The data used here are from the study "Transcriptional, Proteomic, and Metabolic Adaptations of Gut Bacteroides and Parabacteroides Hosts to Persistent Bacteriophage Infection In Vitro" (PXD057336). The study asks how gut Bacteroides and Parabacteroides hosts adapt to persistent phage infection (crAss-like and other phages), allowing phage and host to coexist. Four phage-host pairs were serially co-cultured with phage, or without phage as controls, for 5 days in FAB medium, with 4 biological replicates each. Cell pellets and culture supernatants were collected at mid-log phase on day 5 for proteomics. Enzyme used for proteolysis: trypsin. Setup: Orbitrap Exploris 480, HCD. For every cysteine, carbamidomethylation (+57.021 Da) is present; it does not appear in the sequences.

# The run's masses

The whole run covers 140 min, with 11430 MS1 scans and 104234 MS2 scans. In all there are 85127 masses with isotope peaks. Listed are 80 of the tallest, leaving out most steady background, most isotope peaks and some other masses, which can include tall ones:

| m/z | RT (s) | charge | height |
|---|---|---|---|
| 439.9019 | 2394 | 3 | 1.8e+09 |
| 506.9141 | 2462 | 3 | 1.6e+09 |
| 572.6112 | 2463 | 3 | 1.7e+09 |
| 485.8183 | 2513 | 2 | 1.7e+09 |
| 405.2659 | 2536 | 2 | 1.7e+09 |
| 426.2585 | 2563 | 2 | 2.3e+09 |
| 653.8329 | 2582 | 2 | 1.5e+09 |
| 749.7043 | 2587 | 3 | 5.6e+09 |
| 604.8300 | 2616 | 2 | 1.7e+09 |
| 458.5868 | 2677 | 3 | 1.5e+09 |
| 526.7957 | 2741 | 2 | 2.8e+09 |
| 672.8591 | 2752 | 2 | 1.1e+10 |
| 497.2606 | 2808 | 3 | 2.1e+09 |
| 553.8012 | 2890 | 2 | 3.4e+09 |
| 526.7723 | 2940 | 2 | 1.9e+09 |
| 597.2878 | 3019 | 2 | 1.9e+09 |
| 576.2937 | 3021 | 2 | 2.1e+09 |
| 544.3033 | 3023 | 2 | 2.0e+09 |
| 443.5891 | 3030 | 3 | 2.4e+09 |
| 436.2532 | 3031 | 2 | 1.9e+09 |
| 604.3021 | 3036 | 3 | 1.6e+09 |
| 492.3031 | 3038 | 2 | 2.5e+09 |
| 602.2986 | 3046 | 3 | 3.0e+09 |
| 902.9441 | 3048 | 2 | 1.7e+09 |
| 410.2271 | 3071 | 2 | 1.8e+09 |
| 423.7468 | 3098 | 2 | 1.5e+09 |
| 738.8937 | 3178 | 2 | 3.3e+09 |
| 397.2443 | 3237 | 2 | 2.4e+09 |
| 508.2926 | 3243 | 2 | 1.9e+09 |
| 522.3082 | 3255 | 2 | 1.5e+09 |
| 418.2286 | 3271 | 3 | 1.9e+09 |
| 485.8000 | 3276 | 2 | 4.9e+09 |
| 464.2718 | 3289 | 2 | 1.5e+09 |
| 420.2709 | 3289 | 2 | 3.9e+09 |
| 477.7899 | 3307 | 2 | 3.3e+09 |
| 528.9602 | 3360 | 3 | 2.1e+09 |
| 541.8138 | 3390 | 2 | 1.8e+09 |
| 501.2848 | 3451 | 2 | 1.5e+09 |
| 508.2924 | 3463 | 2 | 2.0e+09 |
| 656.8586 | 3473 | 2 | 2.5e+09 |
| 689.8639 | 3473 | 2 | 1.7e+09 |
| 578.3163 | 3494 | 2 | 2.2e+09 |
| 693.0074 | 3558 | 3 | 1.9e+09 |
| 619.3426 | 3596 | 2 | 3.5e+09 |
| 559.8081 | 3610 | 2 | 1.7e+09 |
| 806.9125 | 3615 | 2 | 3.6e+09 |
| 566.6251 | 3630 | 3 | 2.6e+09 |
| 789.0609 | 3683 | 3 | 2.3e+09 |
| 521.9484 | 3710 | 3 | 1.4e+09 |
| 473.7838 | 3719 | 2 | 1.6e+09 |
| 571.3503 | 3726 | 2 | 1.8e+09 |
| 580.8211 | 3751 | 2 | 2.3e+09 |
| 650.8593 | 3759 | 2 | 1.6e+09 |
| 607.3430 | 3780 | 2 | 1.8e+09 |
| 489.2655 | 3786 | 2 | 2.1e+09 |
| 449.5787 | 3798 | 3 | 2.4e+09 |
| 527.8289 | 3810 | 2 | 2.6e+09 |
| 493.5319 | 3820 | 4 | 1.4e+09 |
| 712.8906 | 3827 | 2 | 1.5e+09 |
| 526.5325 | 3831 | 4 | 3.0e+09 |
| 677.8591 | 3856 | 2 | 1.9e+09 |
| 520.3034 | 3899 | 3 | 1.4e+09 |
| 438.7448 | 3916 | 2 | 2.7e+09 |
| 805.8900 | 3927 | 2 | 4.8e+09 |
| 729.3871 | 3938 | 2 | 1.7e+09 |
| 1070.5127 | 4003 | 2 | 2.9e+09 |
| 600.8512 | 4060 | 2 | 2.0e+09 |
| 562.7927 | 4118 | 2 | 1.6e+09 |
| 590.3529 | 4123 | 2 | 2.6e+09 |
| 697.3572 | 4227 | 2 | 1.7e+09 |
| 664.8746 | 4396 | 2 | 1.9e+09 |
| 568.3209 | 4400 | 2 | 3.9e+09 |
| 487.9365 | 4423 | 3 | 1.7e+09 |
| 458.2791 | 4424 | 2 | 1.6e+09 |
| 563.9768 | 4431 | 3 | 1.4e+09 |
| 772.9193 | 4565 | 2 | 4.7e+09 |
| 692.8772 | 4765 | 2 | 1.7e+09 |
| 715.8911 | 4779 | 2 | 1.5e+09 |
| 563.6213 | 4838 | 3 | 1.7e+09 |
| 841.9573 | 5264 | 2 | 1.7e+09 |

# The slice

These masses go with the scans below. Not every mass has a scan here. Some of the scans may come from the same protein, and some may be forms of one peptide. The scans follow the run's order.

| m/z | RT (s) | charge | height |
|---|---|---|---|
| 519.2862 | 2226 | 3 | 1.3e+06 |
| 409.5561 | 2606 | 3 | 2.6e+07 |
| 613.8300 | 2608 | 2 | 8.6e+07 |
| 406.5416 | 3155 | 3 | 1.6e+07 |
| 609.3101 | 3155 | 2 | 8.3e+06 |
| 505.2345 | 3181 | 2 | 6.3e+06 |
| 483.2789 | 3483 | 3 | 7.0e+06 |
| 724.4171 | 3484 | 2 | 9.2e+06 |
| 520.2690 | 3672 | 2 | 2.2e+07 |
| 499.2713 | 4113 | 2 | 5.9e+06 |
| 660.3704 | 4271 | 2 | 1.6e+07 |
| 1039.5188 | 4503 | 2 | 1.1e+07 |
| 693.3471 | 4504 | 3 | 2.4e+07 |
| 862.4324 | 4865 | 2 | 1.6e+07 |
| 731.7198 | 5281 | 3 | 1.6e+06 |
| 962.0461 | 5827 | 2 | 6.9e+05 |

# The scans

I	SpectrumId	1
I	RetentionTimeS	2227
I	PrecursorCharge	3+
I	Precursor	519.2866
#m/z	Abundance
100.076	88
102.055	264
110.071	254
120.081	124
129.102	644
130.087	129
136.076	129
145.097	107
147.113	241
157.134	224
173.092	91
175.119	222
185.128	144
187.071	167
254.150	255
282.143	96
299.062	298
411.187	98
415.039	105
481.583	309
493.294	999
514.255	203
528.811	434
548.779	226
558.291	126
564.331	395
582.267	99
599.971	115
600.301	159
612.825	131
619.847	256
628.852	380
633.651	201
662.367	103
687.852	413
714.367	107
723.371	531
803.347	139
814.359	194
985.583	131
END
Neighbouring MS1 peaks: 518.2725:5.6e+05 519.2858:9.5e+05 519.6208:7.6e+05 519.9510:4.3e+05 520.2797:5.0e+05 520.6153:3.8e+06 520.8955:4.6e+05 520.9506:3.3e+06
Identified fragments: {"y1+": 175.119, "y8+": 985.583, "y8++": 493.294, "y9++": 528.811, "y10++": 564.331, "y11++": 628.852, "b2+": 187.071, "y11-H2O++": 619.847, "b3-H2O+": 282.143, "b4-H2O+": 411.187, "a1+": 102.055}
Ranked matches: {"EGIEAAPENKTLKR": "high, 90%"}
From: Uncharacterized protein (DWX27_04630, A0A412PDD9, Bacteroides intestinalis)

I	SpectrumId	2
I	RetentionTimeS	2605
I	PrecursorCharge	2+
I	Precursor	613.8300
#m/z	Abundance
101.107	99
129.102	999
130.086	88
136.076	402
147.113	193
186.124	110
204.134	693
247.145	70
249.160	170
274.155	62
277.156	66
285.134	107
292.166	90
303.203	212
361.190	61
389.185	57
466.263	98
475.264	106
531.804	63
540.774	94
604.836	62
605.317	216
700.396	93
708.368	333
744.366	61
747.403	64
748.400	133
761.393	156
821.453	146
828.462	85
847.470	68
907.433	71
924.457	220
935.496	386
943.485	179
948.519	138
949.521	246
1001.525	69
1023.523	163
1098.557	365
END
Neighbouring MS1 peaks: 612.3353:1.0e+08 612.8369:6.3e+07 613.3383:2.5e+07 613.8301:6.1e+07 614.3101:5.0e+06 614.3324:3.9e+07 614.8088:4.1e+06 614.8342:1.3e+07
Identified fragments: {"y1+": 147.113, "y2+": 204.134, "y3+": 303.203, "y4+": 466.263, "y7+": 708.368, "y8+": 821.453, "y9+": 935.496, "y10+": 1098.557, "b2+": 292.166, "b7+": 761.393, "b8+": 924.457, "b9+": 1023.523, "b10++": 540.774, "y1-H2O+": 129.102, "y1-NH3+": 130.086, "y2-H2O+": 186.124, "b2-H2O+": 274.155, "b3-NH3+": 389.185, "b7-NH3+": 744.366, "b8-NH3+": 907.433, "a1+": 101.107, "precursor-NH3++": 605.317, "imm. Y": 136.076}
Ranked matches: {"KYNLGNAYVGK": "very high, 99%"}
From: Uncharacterized protein (DWX27_04630, A0A412PDD9, Bacteroides intestinalis)

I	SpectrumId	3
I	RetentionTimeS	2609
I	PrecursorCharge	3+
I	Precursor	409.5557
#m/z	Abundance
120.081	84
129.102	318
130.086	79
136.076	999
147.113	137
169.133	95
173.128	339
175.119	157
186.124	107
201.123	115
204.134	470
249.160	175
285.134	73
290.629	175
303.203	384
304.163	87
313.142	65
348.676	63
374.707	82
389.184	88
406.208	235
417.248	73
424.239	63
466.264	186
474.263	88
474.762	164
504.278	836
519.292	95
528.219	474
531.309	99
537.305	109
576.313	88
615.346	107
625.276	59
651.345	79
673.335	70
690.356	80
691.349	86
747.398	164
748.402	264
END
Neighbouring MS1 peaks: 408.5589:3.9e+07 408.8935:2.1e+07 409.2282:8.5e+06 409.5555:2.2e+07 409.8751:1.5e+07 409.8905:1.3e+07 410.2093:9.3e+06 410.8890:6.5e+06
Same neutral mass as scan 2, at another charge and at about the same time. Recurring here: that scan's y1+, y2+, y3+ and y4+.
Identified fragments: {"y1+": 147.113, "y2+": 204.134, "y3+": 303.203, "y4+": 466.264, "y5+": 537.305, "y6+": 651.345, "b3+": 406.208, "b4+": 519.292, "b5+": 576.313, "b6+": 690.356, "y1-H2O+": 129.102, "y1-NH3+": 130.086, "y2-H2O+": 186.124, "b3-NH3+": 389.184, "b6-NH3+": 673.335, "imm. Y": 136.076}
Ranked matches: {"KYNLGNAYVGK": "very high, 99%"}
From: Uncharacterized protein (DWX27_04630, A0A412PDD9, Bacteroides intestinalis)
Further peaks fit a co-eluting peptide: FHDQPVSIER (3+), giving y1+ 175.119, b2+ 285.134, y2+ 304.163, y3+ 417.248, y4+ 504.278, b4+ 528.219, b5+ 625.276

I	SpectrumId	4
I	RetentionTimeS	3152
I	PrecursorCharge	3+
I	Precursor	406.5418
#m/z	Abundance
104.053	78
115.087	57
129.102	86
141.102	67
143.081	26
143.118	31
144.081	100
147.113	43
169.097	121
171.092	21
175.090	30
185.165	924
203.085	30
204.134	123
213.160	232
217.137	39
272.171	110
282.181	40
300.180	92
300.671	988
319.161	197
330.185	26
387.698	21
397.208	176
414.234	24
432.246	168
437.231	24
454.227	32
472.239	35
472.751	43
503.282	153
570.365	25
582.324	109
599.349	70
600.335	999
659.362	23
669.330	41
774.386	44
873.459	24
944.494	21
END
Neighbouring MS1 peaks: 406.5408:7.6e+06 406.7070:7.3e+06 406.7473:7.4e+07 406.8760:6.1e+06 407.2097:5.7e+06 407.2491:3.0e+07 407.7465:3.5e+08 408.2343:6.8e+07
Identified fragments: {"y5+": 659.362, "y5++": 330.185, "y6+": 774.386, "y6++": 387.698, "y7+": 873.459, "y7++": 437.231, "y8+": 944.494, "y8++": 472.751, "b2+": 143.081, "a2+": 115.087, "imm. M": 104.053}
Ranked matches: {"AAMAVDTHVFR": "high, 90%"}
From: Endonuclease III (nth, A0A6N2TC59, Bacteroides intestinalis)

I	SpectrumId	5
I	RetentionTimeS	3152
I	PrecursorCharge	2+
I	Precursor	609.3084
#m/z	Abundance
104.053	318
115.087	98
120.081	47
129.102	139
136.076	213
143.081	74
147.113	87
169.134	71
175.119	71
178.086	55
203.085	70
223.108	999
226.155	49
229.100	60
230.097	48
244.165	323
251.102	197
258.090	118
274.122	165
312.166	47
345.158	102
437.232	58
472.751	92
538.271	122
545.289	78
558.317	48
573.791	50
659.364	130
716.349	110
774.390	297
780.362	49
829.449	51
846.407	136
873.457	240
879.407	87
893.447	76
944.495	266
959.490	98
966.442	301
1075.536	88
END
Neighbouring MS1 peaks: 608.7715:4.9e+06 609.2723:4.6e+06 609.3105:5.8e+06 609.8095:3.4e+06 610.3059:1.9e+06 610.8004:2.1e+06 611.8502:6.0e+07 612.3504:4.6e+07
Same neutral mass as scan 4, in a different charge state and at about the same time. The peaks in common include scan 4's b2+, y5+, y6+, y7+, y7++, y8+ and y8++.
Identified fragments: {"y1+": 175.119, "y4+": 558.317, "y5+": 659.364, "y6+": 774.390, "y7+": 873.457, "y7++": 437.232, "y8+": 944.495, "y8++": 472.751, "y9+": 1075.536, "y9++": 538.271, "y10++": 573.791, "b2+": 143.081, "b3+": 274.122, "b4+": 345.158, "a2+": 115.087, "imm. M": 104.053, "imm. F": 120.081}
Ranked matches: {"AAMAVDTHVFR": "very high, 99%"}
From: Endonuclease III (nth, A0A6N2TC59, Bacteroides intestinalis)

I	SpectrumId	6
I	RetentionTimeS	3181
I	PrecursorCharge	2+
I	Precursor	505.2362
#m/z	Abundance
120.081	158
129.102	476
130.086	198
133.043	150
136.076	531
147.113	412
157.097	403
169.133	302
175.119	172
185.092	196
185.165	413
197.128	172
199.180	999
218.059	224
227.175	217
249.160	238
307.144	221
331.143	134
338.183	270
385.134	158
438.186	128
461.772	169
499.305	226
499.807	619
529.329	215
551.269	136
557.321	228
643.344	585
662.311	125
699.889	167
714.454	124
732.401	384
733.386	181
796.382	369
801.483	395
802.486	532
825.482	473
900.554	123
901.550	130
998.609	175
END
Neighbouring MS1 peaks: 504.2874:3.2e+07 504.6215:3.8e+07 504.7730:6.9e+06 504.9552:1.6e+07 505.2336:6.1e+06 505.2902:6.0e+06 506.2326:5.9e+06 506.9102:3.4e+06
Identified fragments: {"y1+": 147.113, "y2+": 307.144, "y3+": 438.186, "y4+": 551.269, "b2+": 218.059, "b3+": 331.143, "y1-H2O+": 129.102, "y1-NH3+": 130.086, "y5-NH3+": 662.311, "a1+": 133.043}
Ranked matches: {"CGLQLMCK": "high, 90%"}
From: Endonuclease III (nth, A0A6N2TC59, Bacteroides intestinalis)

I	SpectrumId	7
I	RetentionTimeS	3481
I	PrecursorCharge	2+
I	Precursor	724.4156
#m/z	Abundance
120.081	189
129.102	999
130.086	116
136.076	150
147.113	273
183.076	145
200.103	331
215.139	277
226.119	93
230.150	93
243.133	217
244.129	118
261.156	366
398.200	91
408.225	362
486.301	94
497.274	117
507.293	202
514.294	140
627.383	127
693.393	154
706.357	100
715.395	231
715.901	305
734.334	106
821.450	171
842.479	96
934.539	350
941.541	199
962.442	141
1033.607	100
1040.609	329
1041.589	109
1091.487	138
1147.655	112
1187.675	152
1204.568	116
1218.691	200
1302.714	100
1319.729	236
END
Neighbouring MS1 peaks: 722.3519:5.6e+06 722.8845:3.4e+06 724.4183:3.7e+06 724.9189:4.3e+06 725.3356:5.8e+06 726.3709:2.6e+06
Identified fragments: {"y1+": 147.113, "y2+": 261.156, "y3+": 408.225, "y4+": 507.293, "y6+": 693.393, "y7+": 821.450, "y8+": 934.539, "y9+": 1033.607, "y10+": 1147.655, "y11+": 1218.691, "y12+": 1319.729, "b2+": 230.150, "b5+": 514.294, "b6+": 627.383, "b8+": 842.479, "b9+": 941.541, "b10+": 1040.609, "b11+": 1187.675, "y1-H2O+": 129.102, "y1-NH3+": 130.086, "y2-NH3+": 244.129, "y12-NH3+": 1302.714, "b4-NH3+": 398.200, "b5-NH3+": 497.274, "a5+": 486.301, "precursor-NH3++": 715.901, "imm. F": 120.081}
Ranked matches: {"KTANVIQSVVFNK": "very high, 99%"}
From: Endonuclease III (nth, A0A6N2TC59, Bacteroides intestinalis)

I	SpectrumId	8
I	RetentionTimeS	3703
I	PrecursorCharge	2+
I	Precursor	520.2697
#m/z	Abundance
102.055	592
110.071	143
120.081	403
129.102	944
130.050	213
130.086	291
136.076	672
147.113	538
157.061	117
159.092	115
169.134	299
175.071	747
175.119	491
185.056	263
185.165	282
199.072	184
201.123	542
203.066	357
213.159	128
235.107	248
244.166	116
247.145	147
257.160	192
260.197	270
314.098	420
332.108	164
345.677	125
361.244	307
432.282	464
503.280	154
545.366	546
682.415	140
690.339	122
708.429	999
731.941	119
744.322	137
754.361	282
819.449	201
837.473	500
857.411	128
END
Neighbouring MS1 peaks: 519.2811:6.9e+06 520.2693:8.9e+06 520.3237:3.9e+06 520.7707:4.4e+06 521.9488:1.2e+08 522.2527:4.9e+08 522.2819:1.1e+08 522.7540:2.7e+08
Identified fragments: {"y1+": 147.113, "y2+": 260.197, "y3+": 361.244, "y4+": 432.282, "y5+": 545.366, "y6+": 708.429, "y7+": 837.473, "b2+": 203.066, "b3+": 332.108, "y1-H2O+": 129.102, "y1-NH3+": 130.086, "b2-H2O+": 185.056, "b3-H2O+": 314.098, "a2+": 175.071, "imm. E": 102.055, "imm. Y": 136.076}
Ranked matches: {"DSEYLATLK": "very high, 99%"}
From: Uncharacterized protein (DWX27_04630, A0A412PDD9, Bacteroides intestinalis)

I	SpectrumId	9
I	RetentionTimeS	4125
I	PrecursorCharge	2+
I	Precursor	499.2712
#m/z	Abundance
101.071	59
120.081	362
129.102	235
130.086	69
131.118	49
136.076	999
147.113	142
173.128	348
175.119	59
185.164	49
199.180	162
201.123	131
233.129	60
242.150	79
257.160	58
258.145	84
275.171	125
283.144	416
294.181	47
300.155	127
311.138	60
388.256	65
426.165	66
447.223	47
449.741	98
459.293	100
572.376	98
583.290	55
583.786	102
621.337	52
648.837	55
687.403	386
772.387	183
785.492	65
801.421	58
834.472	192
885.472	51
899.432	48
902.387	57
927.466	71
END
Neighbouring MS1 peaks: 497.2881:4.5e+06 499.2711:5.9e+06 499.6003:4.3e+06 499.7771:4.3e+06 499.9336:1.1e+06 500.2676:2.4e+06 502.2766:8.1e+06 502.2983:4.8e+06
Identified fragments: {"y1+": 147.113, "y2+": 275.171, "y3+": 388.256, "y4+": 459.293, "y5+": 572.376, "y6+": 687.403, "y7+": 834.472, "b2+": 311.138, "b3+": 426.165, "y1-H2O+": 129.102, "y1-NH3+": 130.086, "y2-H2O+": 257.160, "y2-NH3+": 258.145, "a2+": 283.144, "internal IQ": 242.150, "internal DIA": 300.155, "internal FDIA": 447.223, "imm. Q": 101.071, "imm. F": 120.081, "imm. Y": 136.076}
Ranked matches: {"YFDIAIQK": "very high, 99%"}
From: Uncharacterized protein (DWX27_04630, A0A412PDD9, Bacteroides intestinalis)

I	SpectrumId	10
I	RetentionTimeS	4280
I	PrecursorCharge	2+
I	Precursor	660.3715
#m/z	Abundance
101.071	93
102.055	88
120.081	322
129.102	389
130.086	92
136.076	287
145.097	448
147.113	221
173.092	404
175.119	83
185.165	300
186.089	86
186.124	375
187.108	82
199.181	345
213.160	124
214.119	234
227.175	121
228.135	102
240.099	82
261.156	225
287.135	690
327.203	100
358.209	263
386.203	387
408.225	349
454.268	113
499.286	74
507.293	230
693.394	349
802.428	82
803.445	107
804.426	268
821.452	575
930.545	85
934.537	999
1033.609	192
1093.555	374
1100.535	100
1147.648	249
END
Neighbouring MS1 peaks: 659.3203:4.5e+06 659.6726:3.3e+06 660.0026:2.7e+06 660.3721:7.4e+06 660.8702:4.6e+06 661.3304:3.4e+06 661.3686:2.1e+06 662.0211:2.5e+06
Compared with scan 7, the neutral mass is about 128.09 Da lighter. The peaks in common include scan 7's y2+, y3+, y4+, y6+, y7+, y8+, y9+ and y10+. Moved by the same mass: that scan's b5+ to 386.203 (b4+ here), b6+ to 499.286 (b5+ here).
Identified fragments: {"y1+": 147.113, "y2+": 261.156, "y3+": 408.225, "y4+": 507.293, "y6+": 693.394, "y7+": 821.452, "y8+": 934.537, "y9+": 1033.609, "y10+": 1147.648, "b2+": 173.092, "b3+": 287.135, "b4+": 386.203, "b5+": 499.286, "y1-H2O+": 129.102, "y1-NH3+": 130.086, "y7-H2O+": 803.445, "y7-NH3+": 804.426, "a2+": 145.097, "a4+": 358.209, "internal VI-CO": 185.165, "internal AN": 186.089, "internal NV-CO": 186.124, "internal SV": 187.108, "internal VI": 213.160, "internal NV": 214.119, "internal NVI": 327.203, "imm. Q": 101.071, "imm. F": 120.081}
Ranked matches: {"TANVIQSVVFNK": "very high, 99%"}
From: Endonuclease III (nth, A0A6N2TC59, Bacteroides intestinalis)

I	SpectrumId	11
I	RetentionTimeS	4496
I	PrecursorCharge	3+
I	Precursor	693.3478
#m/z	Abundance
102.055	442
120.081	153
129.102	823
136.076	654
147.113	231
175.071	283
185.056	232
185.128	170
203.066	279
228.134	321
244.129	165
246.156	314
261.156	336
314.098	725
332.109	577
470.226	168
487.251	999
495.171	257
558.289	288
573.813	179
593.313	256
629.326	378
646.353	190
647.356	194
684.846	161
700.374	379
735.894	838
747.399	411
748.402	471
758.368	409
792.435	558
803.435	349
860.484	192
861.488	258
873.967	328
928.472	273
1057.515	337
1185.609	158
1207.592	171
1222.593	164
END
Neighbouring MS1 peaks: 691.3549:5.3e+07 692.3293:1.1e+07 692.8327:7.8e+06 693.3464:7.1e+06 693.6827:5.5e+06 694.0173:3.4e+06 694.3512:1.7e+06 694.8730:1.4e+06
Against scan 8, this peptide measures about 1038.50 Da heavier. Shared peaks include that scan's b2+, b3+ and y1+.
Identified fragments: {"y1+": 147.113, "y2+": 261.156, "y4+": 487.251, "y4++": 244.129, "y5+": 558.289, "y6+": 629.326, "y7+": 758.368, "y9+": 928.472, "y10+": 1057.515, "y11+": 1185.609, "y11++": 593.313, "y13++": 700.374, "y14++": 735.894, "y15++": 792.435, "y16++": 873.967, "b2+": 203.066, "b3+": 332.109, "b4+": 495.171, "b11+": 1207.592, "y1-H2O+": 129.102, "y4-NH3+": 470.226, "b2-H2O+": 185.056, "b3-H2O+": 314.098, "a2+": 175.071, "internal LA": 185.128, "imm. E": 102.055, "imm. Y": 136.076}
Ranked matches: {"DSEYLATLKEGIEAAPENK": "very high, 99%"}
From: Uncharacterized protein (DWX27_04630, A0A412PDD9, Bacteroides intestinalis)

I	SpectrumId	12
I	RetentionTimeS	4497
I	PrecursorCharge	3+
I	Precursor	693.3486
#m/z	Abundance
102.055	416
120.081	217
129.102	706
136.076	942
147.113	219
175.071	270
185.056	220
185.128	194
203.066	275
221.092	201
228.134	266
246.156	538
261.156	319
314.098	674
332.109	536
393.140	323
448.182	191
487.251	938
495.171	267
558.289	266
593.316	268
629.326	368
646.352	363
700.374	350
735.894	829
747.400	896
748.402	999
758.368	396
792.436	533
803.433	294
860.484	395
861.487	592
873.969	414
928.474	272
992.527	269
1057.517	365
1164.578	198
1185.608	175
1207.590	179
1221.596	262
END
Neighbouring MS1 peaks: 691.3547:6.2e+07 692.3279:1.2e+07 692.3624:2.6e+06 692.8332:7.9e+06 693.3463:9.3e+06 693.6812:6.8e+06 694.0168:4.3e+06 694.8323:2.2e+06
Same precursor as scan 11 and at about the same time. Shared peaks include scan 11's y7+, y9+, y10+, y11+, y13++, y14++, y15++ and y16++.
Identified fragments: {"y1+": 147.113, "y2+": 261.156, "y4+": 487.251, "y5+": 558.289, "y6+": 629.326, "y7+": 758.368, "y9+": 928.474, "y10+": 1057.517, "y11+": 1185.608, "y13++": 700.374, "y14++": 735.894, "y15++": 792.436, "y16++": 873.969, "b2+": 203.066, "b3+": 332.109, "b4+": 495.171, "b11+": 1207.590, "y1-H2O+": 129.102, "b2-H2O+": 185.056, "b3-H2O+": 314.098, "a2+": 175.071, "internal LA": 185.128, "imm. E": 102.055, "imm. Y": 136.076}
Ranked matches: {"DSEYLATLKEGIEAAPENK": "very high, 99%"}
From: Uncharacterized protein (DWX27_04630, A0A412PDD9, Bacteroides intestinalis)
Further peaks fit a co-eluting peptide: YGGDMLTSVVDAR (2+), giving b2+ 221.092, y2+ 246.156, b4+ 393.140, y6+ 646.352, y7+ 747.400, y8+ 860.484

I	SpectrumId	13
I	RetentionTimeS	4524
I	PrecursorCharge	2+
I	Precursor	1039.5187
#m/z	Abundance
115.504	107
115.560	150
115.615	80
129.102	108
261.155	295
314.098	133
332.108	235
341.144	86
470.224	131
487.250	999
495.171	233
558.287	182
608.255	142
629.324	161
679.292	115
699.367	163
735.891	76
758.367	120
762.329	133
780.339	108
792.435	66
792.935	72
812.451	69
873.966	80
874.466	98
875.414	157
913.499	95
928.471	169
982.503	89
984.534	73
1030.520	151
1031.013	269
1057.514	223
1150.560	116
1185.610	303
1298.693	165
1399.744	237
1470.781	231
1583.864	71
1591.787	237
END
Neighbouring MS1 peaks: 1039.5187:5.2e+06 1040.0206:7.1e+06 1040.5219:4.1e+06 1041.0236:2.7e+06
The same neutral mass as scan 12, at another charge and at about the same time. Shared peaks include that scan's y6+, y7+, y9+, y10+, y11+, y14++, y15++ and y16++.
Identified fragments: {"y2+": 261.155, "y4+": 487.250, "y5+": 558.287, "y6+": 629.324, "y7+": 758.367, "y9+": 928.471, "y10+": 1057.514, "y11+": 1185.610, "y12+": 1298.693, "y13+": 1399.744, "y14+": 1470.781, "y14++": 735.891, "y15+": 1583.864, "y15++": 792.435, "y16++": 873.966, "b3+": 332.108, "b4+": 495.171, "b5+": 608.255, "b6+": 679.292, "b7+": 780.339, "b10+": 1150.560, "b15+": 1591.787, "y1-H2O+": 129.102, "y4-NH3+": 470.224, "b3-H2O+": 314.098, "b7-H2O+": 762.329, "b8-H2O+": 875.414, "precursor-H2O++": 1030.520, "precursor-NH3++": 1031.013, "internal PEN": 341.144, "y15++ isotope": 792.935, "y16++ isotope": 874.466}
Ranked matches: {"DSEYLATLKEGIEAAPENK": "very high, 99%"}
From: Uncharacterized protein (DWX27_04630, A0A412PDD9, Bacteroides intestinalis)

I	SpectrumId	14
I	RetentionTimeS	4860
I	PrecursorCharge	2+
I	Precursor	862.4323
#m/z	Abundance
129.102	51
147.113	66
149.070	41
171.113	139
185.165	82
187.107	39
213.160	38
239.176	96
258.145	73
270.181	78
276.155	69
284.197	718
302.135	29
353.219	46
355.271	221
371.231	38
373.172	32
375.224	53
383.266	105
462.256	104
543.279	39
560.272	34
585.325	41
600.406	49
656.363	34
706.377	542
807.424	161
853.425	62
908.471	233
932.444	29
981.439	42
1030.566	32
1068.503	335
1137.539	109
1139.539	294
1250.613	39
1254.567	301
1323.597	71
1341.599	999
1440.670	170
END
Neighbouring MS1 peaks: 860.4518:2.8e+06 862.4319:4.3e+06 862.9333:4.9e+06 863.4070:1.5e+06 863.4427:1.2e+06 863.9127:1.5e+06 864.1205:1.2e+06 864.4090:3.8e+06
Identified fragments: {"y1+": 147.113, "y2+": 276.155, "y3+": 375.224, "y4+": 462.256, "y6+": 706.377, "y7+": 807.424, "y8+": 908.471, "y9+": 1068.503, "y10+": 1139.539, "y11+": 1254.567, "y12+": 1341.599, "y13+": 1440.670, "b2+": 171.113, "b3+": 284.197, "b4+": 383.266, "b6+": 585.325, "b7+": 656.363, "y1-H2O+": 129.102, "y2-H2O+": 258.145, "y12-H2O+": 1323.597, "a4+": 355.271, "precursor-H2O++": 853.425, "internal LV-CO": 185.165, "internal VS": 187.107, "internal LV": 213.160, "internal GLV": 270.181, "internal VSD": 302.135, "internal VSDA": 373.172, "internal PFSVE": 560.272}
Ranked matches: {"LGLVSDACTTPFSVEK": "very high, 99%"}
From: Endonuclease III (nth, A0A6N2TC59, Bacteroides intestinalis)

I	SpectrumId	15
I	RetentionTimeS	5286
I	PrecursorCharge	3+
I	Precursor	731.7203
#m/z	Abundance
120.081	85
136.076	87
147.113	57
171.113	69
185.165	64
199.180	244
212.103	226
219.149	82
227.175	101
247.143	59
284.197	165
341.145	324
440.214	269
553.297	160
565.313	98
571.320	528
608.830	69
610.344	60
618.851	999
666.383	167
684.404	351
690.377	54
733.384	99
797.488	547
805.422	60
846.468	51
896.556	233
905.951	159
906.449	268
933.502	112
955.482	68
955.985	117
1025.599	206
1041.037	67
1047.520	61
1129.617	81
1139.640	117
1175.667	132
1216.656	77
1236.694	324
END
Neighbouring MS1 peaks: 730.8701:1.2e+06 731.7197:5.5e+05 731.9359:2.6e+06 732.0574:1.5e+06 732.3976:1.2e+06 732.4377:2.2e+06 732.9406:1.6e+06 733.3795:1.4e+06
Relative to scan 14, this peptide measures about 469.29 Da heavier. Recurring here: that scan's b2+, b3+ and y1+. Shifted by that mass: that scan's y6+ to 1175.667 (y10+ here).
Identified fragments: {"y1+": 147.113, "y10+": 1175.667, "y16++": 905.951, "y17++": 955.482, "b2+": 171.113, "b3+": 284.197, "imm. F": 120.081, "y16++ isotope": 906.449, "y17++ isotope": 955.985}
Ranked matches: {"LGLVSDACTTPFSVEKELVK": "high, 90%"}
From: Endonuclease III (nth, A0A6N2TC59, Bacteroides intestinalis)
Further peaks fit a co-eluting peptide: IIPNEVLLPEVAR (2+), giving b2+ 227.175, y5+ 571.320, b6+ 666.383, y6+ 684.404, y7+ 797.488, y8+ 896.556, y9+ 1025.599, y10+ 1139.640, y11+ 1236.694

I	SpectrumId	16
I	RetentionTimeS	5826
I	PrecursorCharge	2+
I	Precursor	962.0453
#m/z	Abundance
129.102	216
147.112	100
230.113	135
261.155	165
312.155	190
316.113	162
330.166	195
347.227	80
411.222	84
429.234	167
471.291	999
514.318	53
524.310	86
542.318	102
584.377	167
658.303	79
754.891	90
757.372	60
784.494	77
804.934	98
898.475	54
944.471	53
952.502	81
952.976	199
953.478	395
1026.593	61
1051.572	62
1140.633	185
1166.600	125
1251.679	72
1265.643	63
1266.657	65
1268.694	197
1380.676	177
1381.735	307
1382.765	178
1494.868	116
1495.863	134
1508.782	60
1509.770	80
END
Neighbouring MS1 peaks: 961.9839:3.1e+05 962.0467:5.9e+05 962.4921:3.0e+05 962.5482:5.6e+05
Identified fragments: {"y1+": 147.112, "y2+": 261.155, "y4+": 471.291, "y5+": 584.377, "y7+": 784.494, "y9+": 1026.593, "y10+": 1140.633, "y11+": 1268.694, "y13+": 1494.868, "b3+": 330.166, "b4+": 429.234, "b5+": 542.318, "y1-H2O+": 129.102, "y11-NH3+": 1251.679, "b3-H2O+": 312.155, "b4-H2O+": 411.222, "b5-H2O+": 524.310, "y13+ isotope": 1495.863}
Ranked matches: {"ESLVLLQNNQSLLPLNK": "very high, 99%"}
From: Glycoside hydrolase family 3 protein (DWX27_12050, A0AAQ0LMH9, Bacteroides intestinalis)
Further peaks fit a co-eluting peptide: EGEVKDVDVTDFIESLK (2+), giving b3+ 316.113, y3+ 347.227, b6+ 658.303, b7+ 757.372, y8+ 952.502, y9+ 1051.572, y10+ 1166.600, y13+ 1508.782

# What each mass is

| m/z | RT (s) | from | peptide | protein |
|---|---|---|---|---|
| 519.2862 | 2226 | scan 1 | EGIEAAPENKTLKR | Uncharacterized protein (A0A412PDD9) |
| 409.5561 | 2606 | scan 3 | KYNLGNAYVGK | Uncharacterized protein (A0A412PDD9) |
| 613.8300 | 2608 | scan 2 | KYNLGNAYVGK | Uncharacterized protein (A0A412PDD9) |
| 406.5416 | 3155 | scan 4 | AAMAVDTHVFR | nth |
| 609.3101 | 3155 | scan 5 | AAMAVDTHVFR | nth |
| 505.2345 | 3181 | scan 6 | CGLQLMCK | nth |
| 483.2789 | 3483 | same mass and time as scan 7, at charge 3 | KTANVIQSVVFNK | nth |
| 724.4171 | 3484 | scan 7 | KTANVIQSVVFNK | nth |
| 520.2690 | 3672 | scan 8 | DSEYLATLK | Uncharacterized protein (A0A412PDD9) |
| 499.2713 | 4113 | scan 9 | YFDIAIQK | Uncharacterized protein (A0A412PDD9) |
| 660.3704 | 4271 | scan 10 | TANVIQSVVFNK | nth |
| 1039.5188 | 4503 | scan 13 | DSEYLATLKEGIEAAPENK | Uncharacterized protein (A0A412PDD9) |
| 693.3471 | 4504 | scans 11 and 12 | DSEYLATLKEGIEAAPENK | Uncharacterized protein (A0A412PDD9) |
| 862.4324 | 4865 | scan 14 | LGLVSDACTTPFSVEK | nth |
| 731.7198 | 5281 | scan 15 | LGLVSDACTTPFSVEKELVK | nth |
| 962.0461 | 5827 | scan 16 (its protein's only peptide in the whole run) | ESLVLLQNNQSLLPLNK | Glycoside hydrolase family 3 protein (A0AAQ0LMH9) (rests on one peptide) |

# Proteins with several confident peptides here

- Scans 1, 2, 3, 8, 9, 11, 12 and 13: 5 peptides of Uncharacterized protein (DWX27_04630, A0A412PDD9, Bacteroides intestinalis). These scans cover residues 81-99 and 109-131 of its 251 residues.
- Scans 4, 5, 6, 7, 10, 14 and 15: 6 peptides of Endonuclease III (nth, A0A6N2TC59, Bacteroides intestinalis). These scans cover residues 121-144, 149-168 and 200-207 of its 224 residues.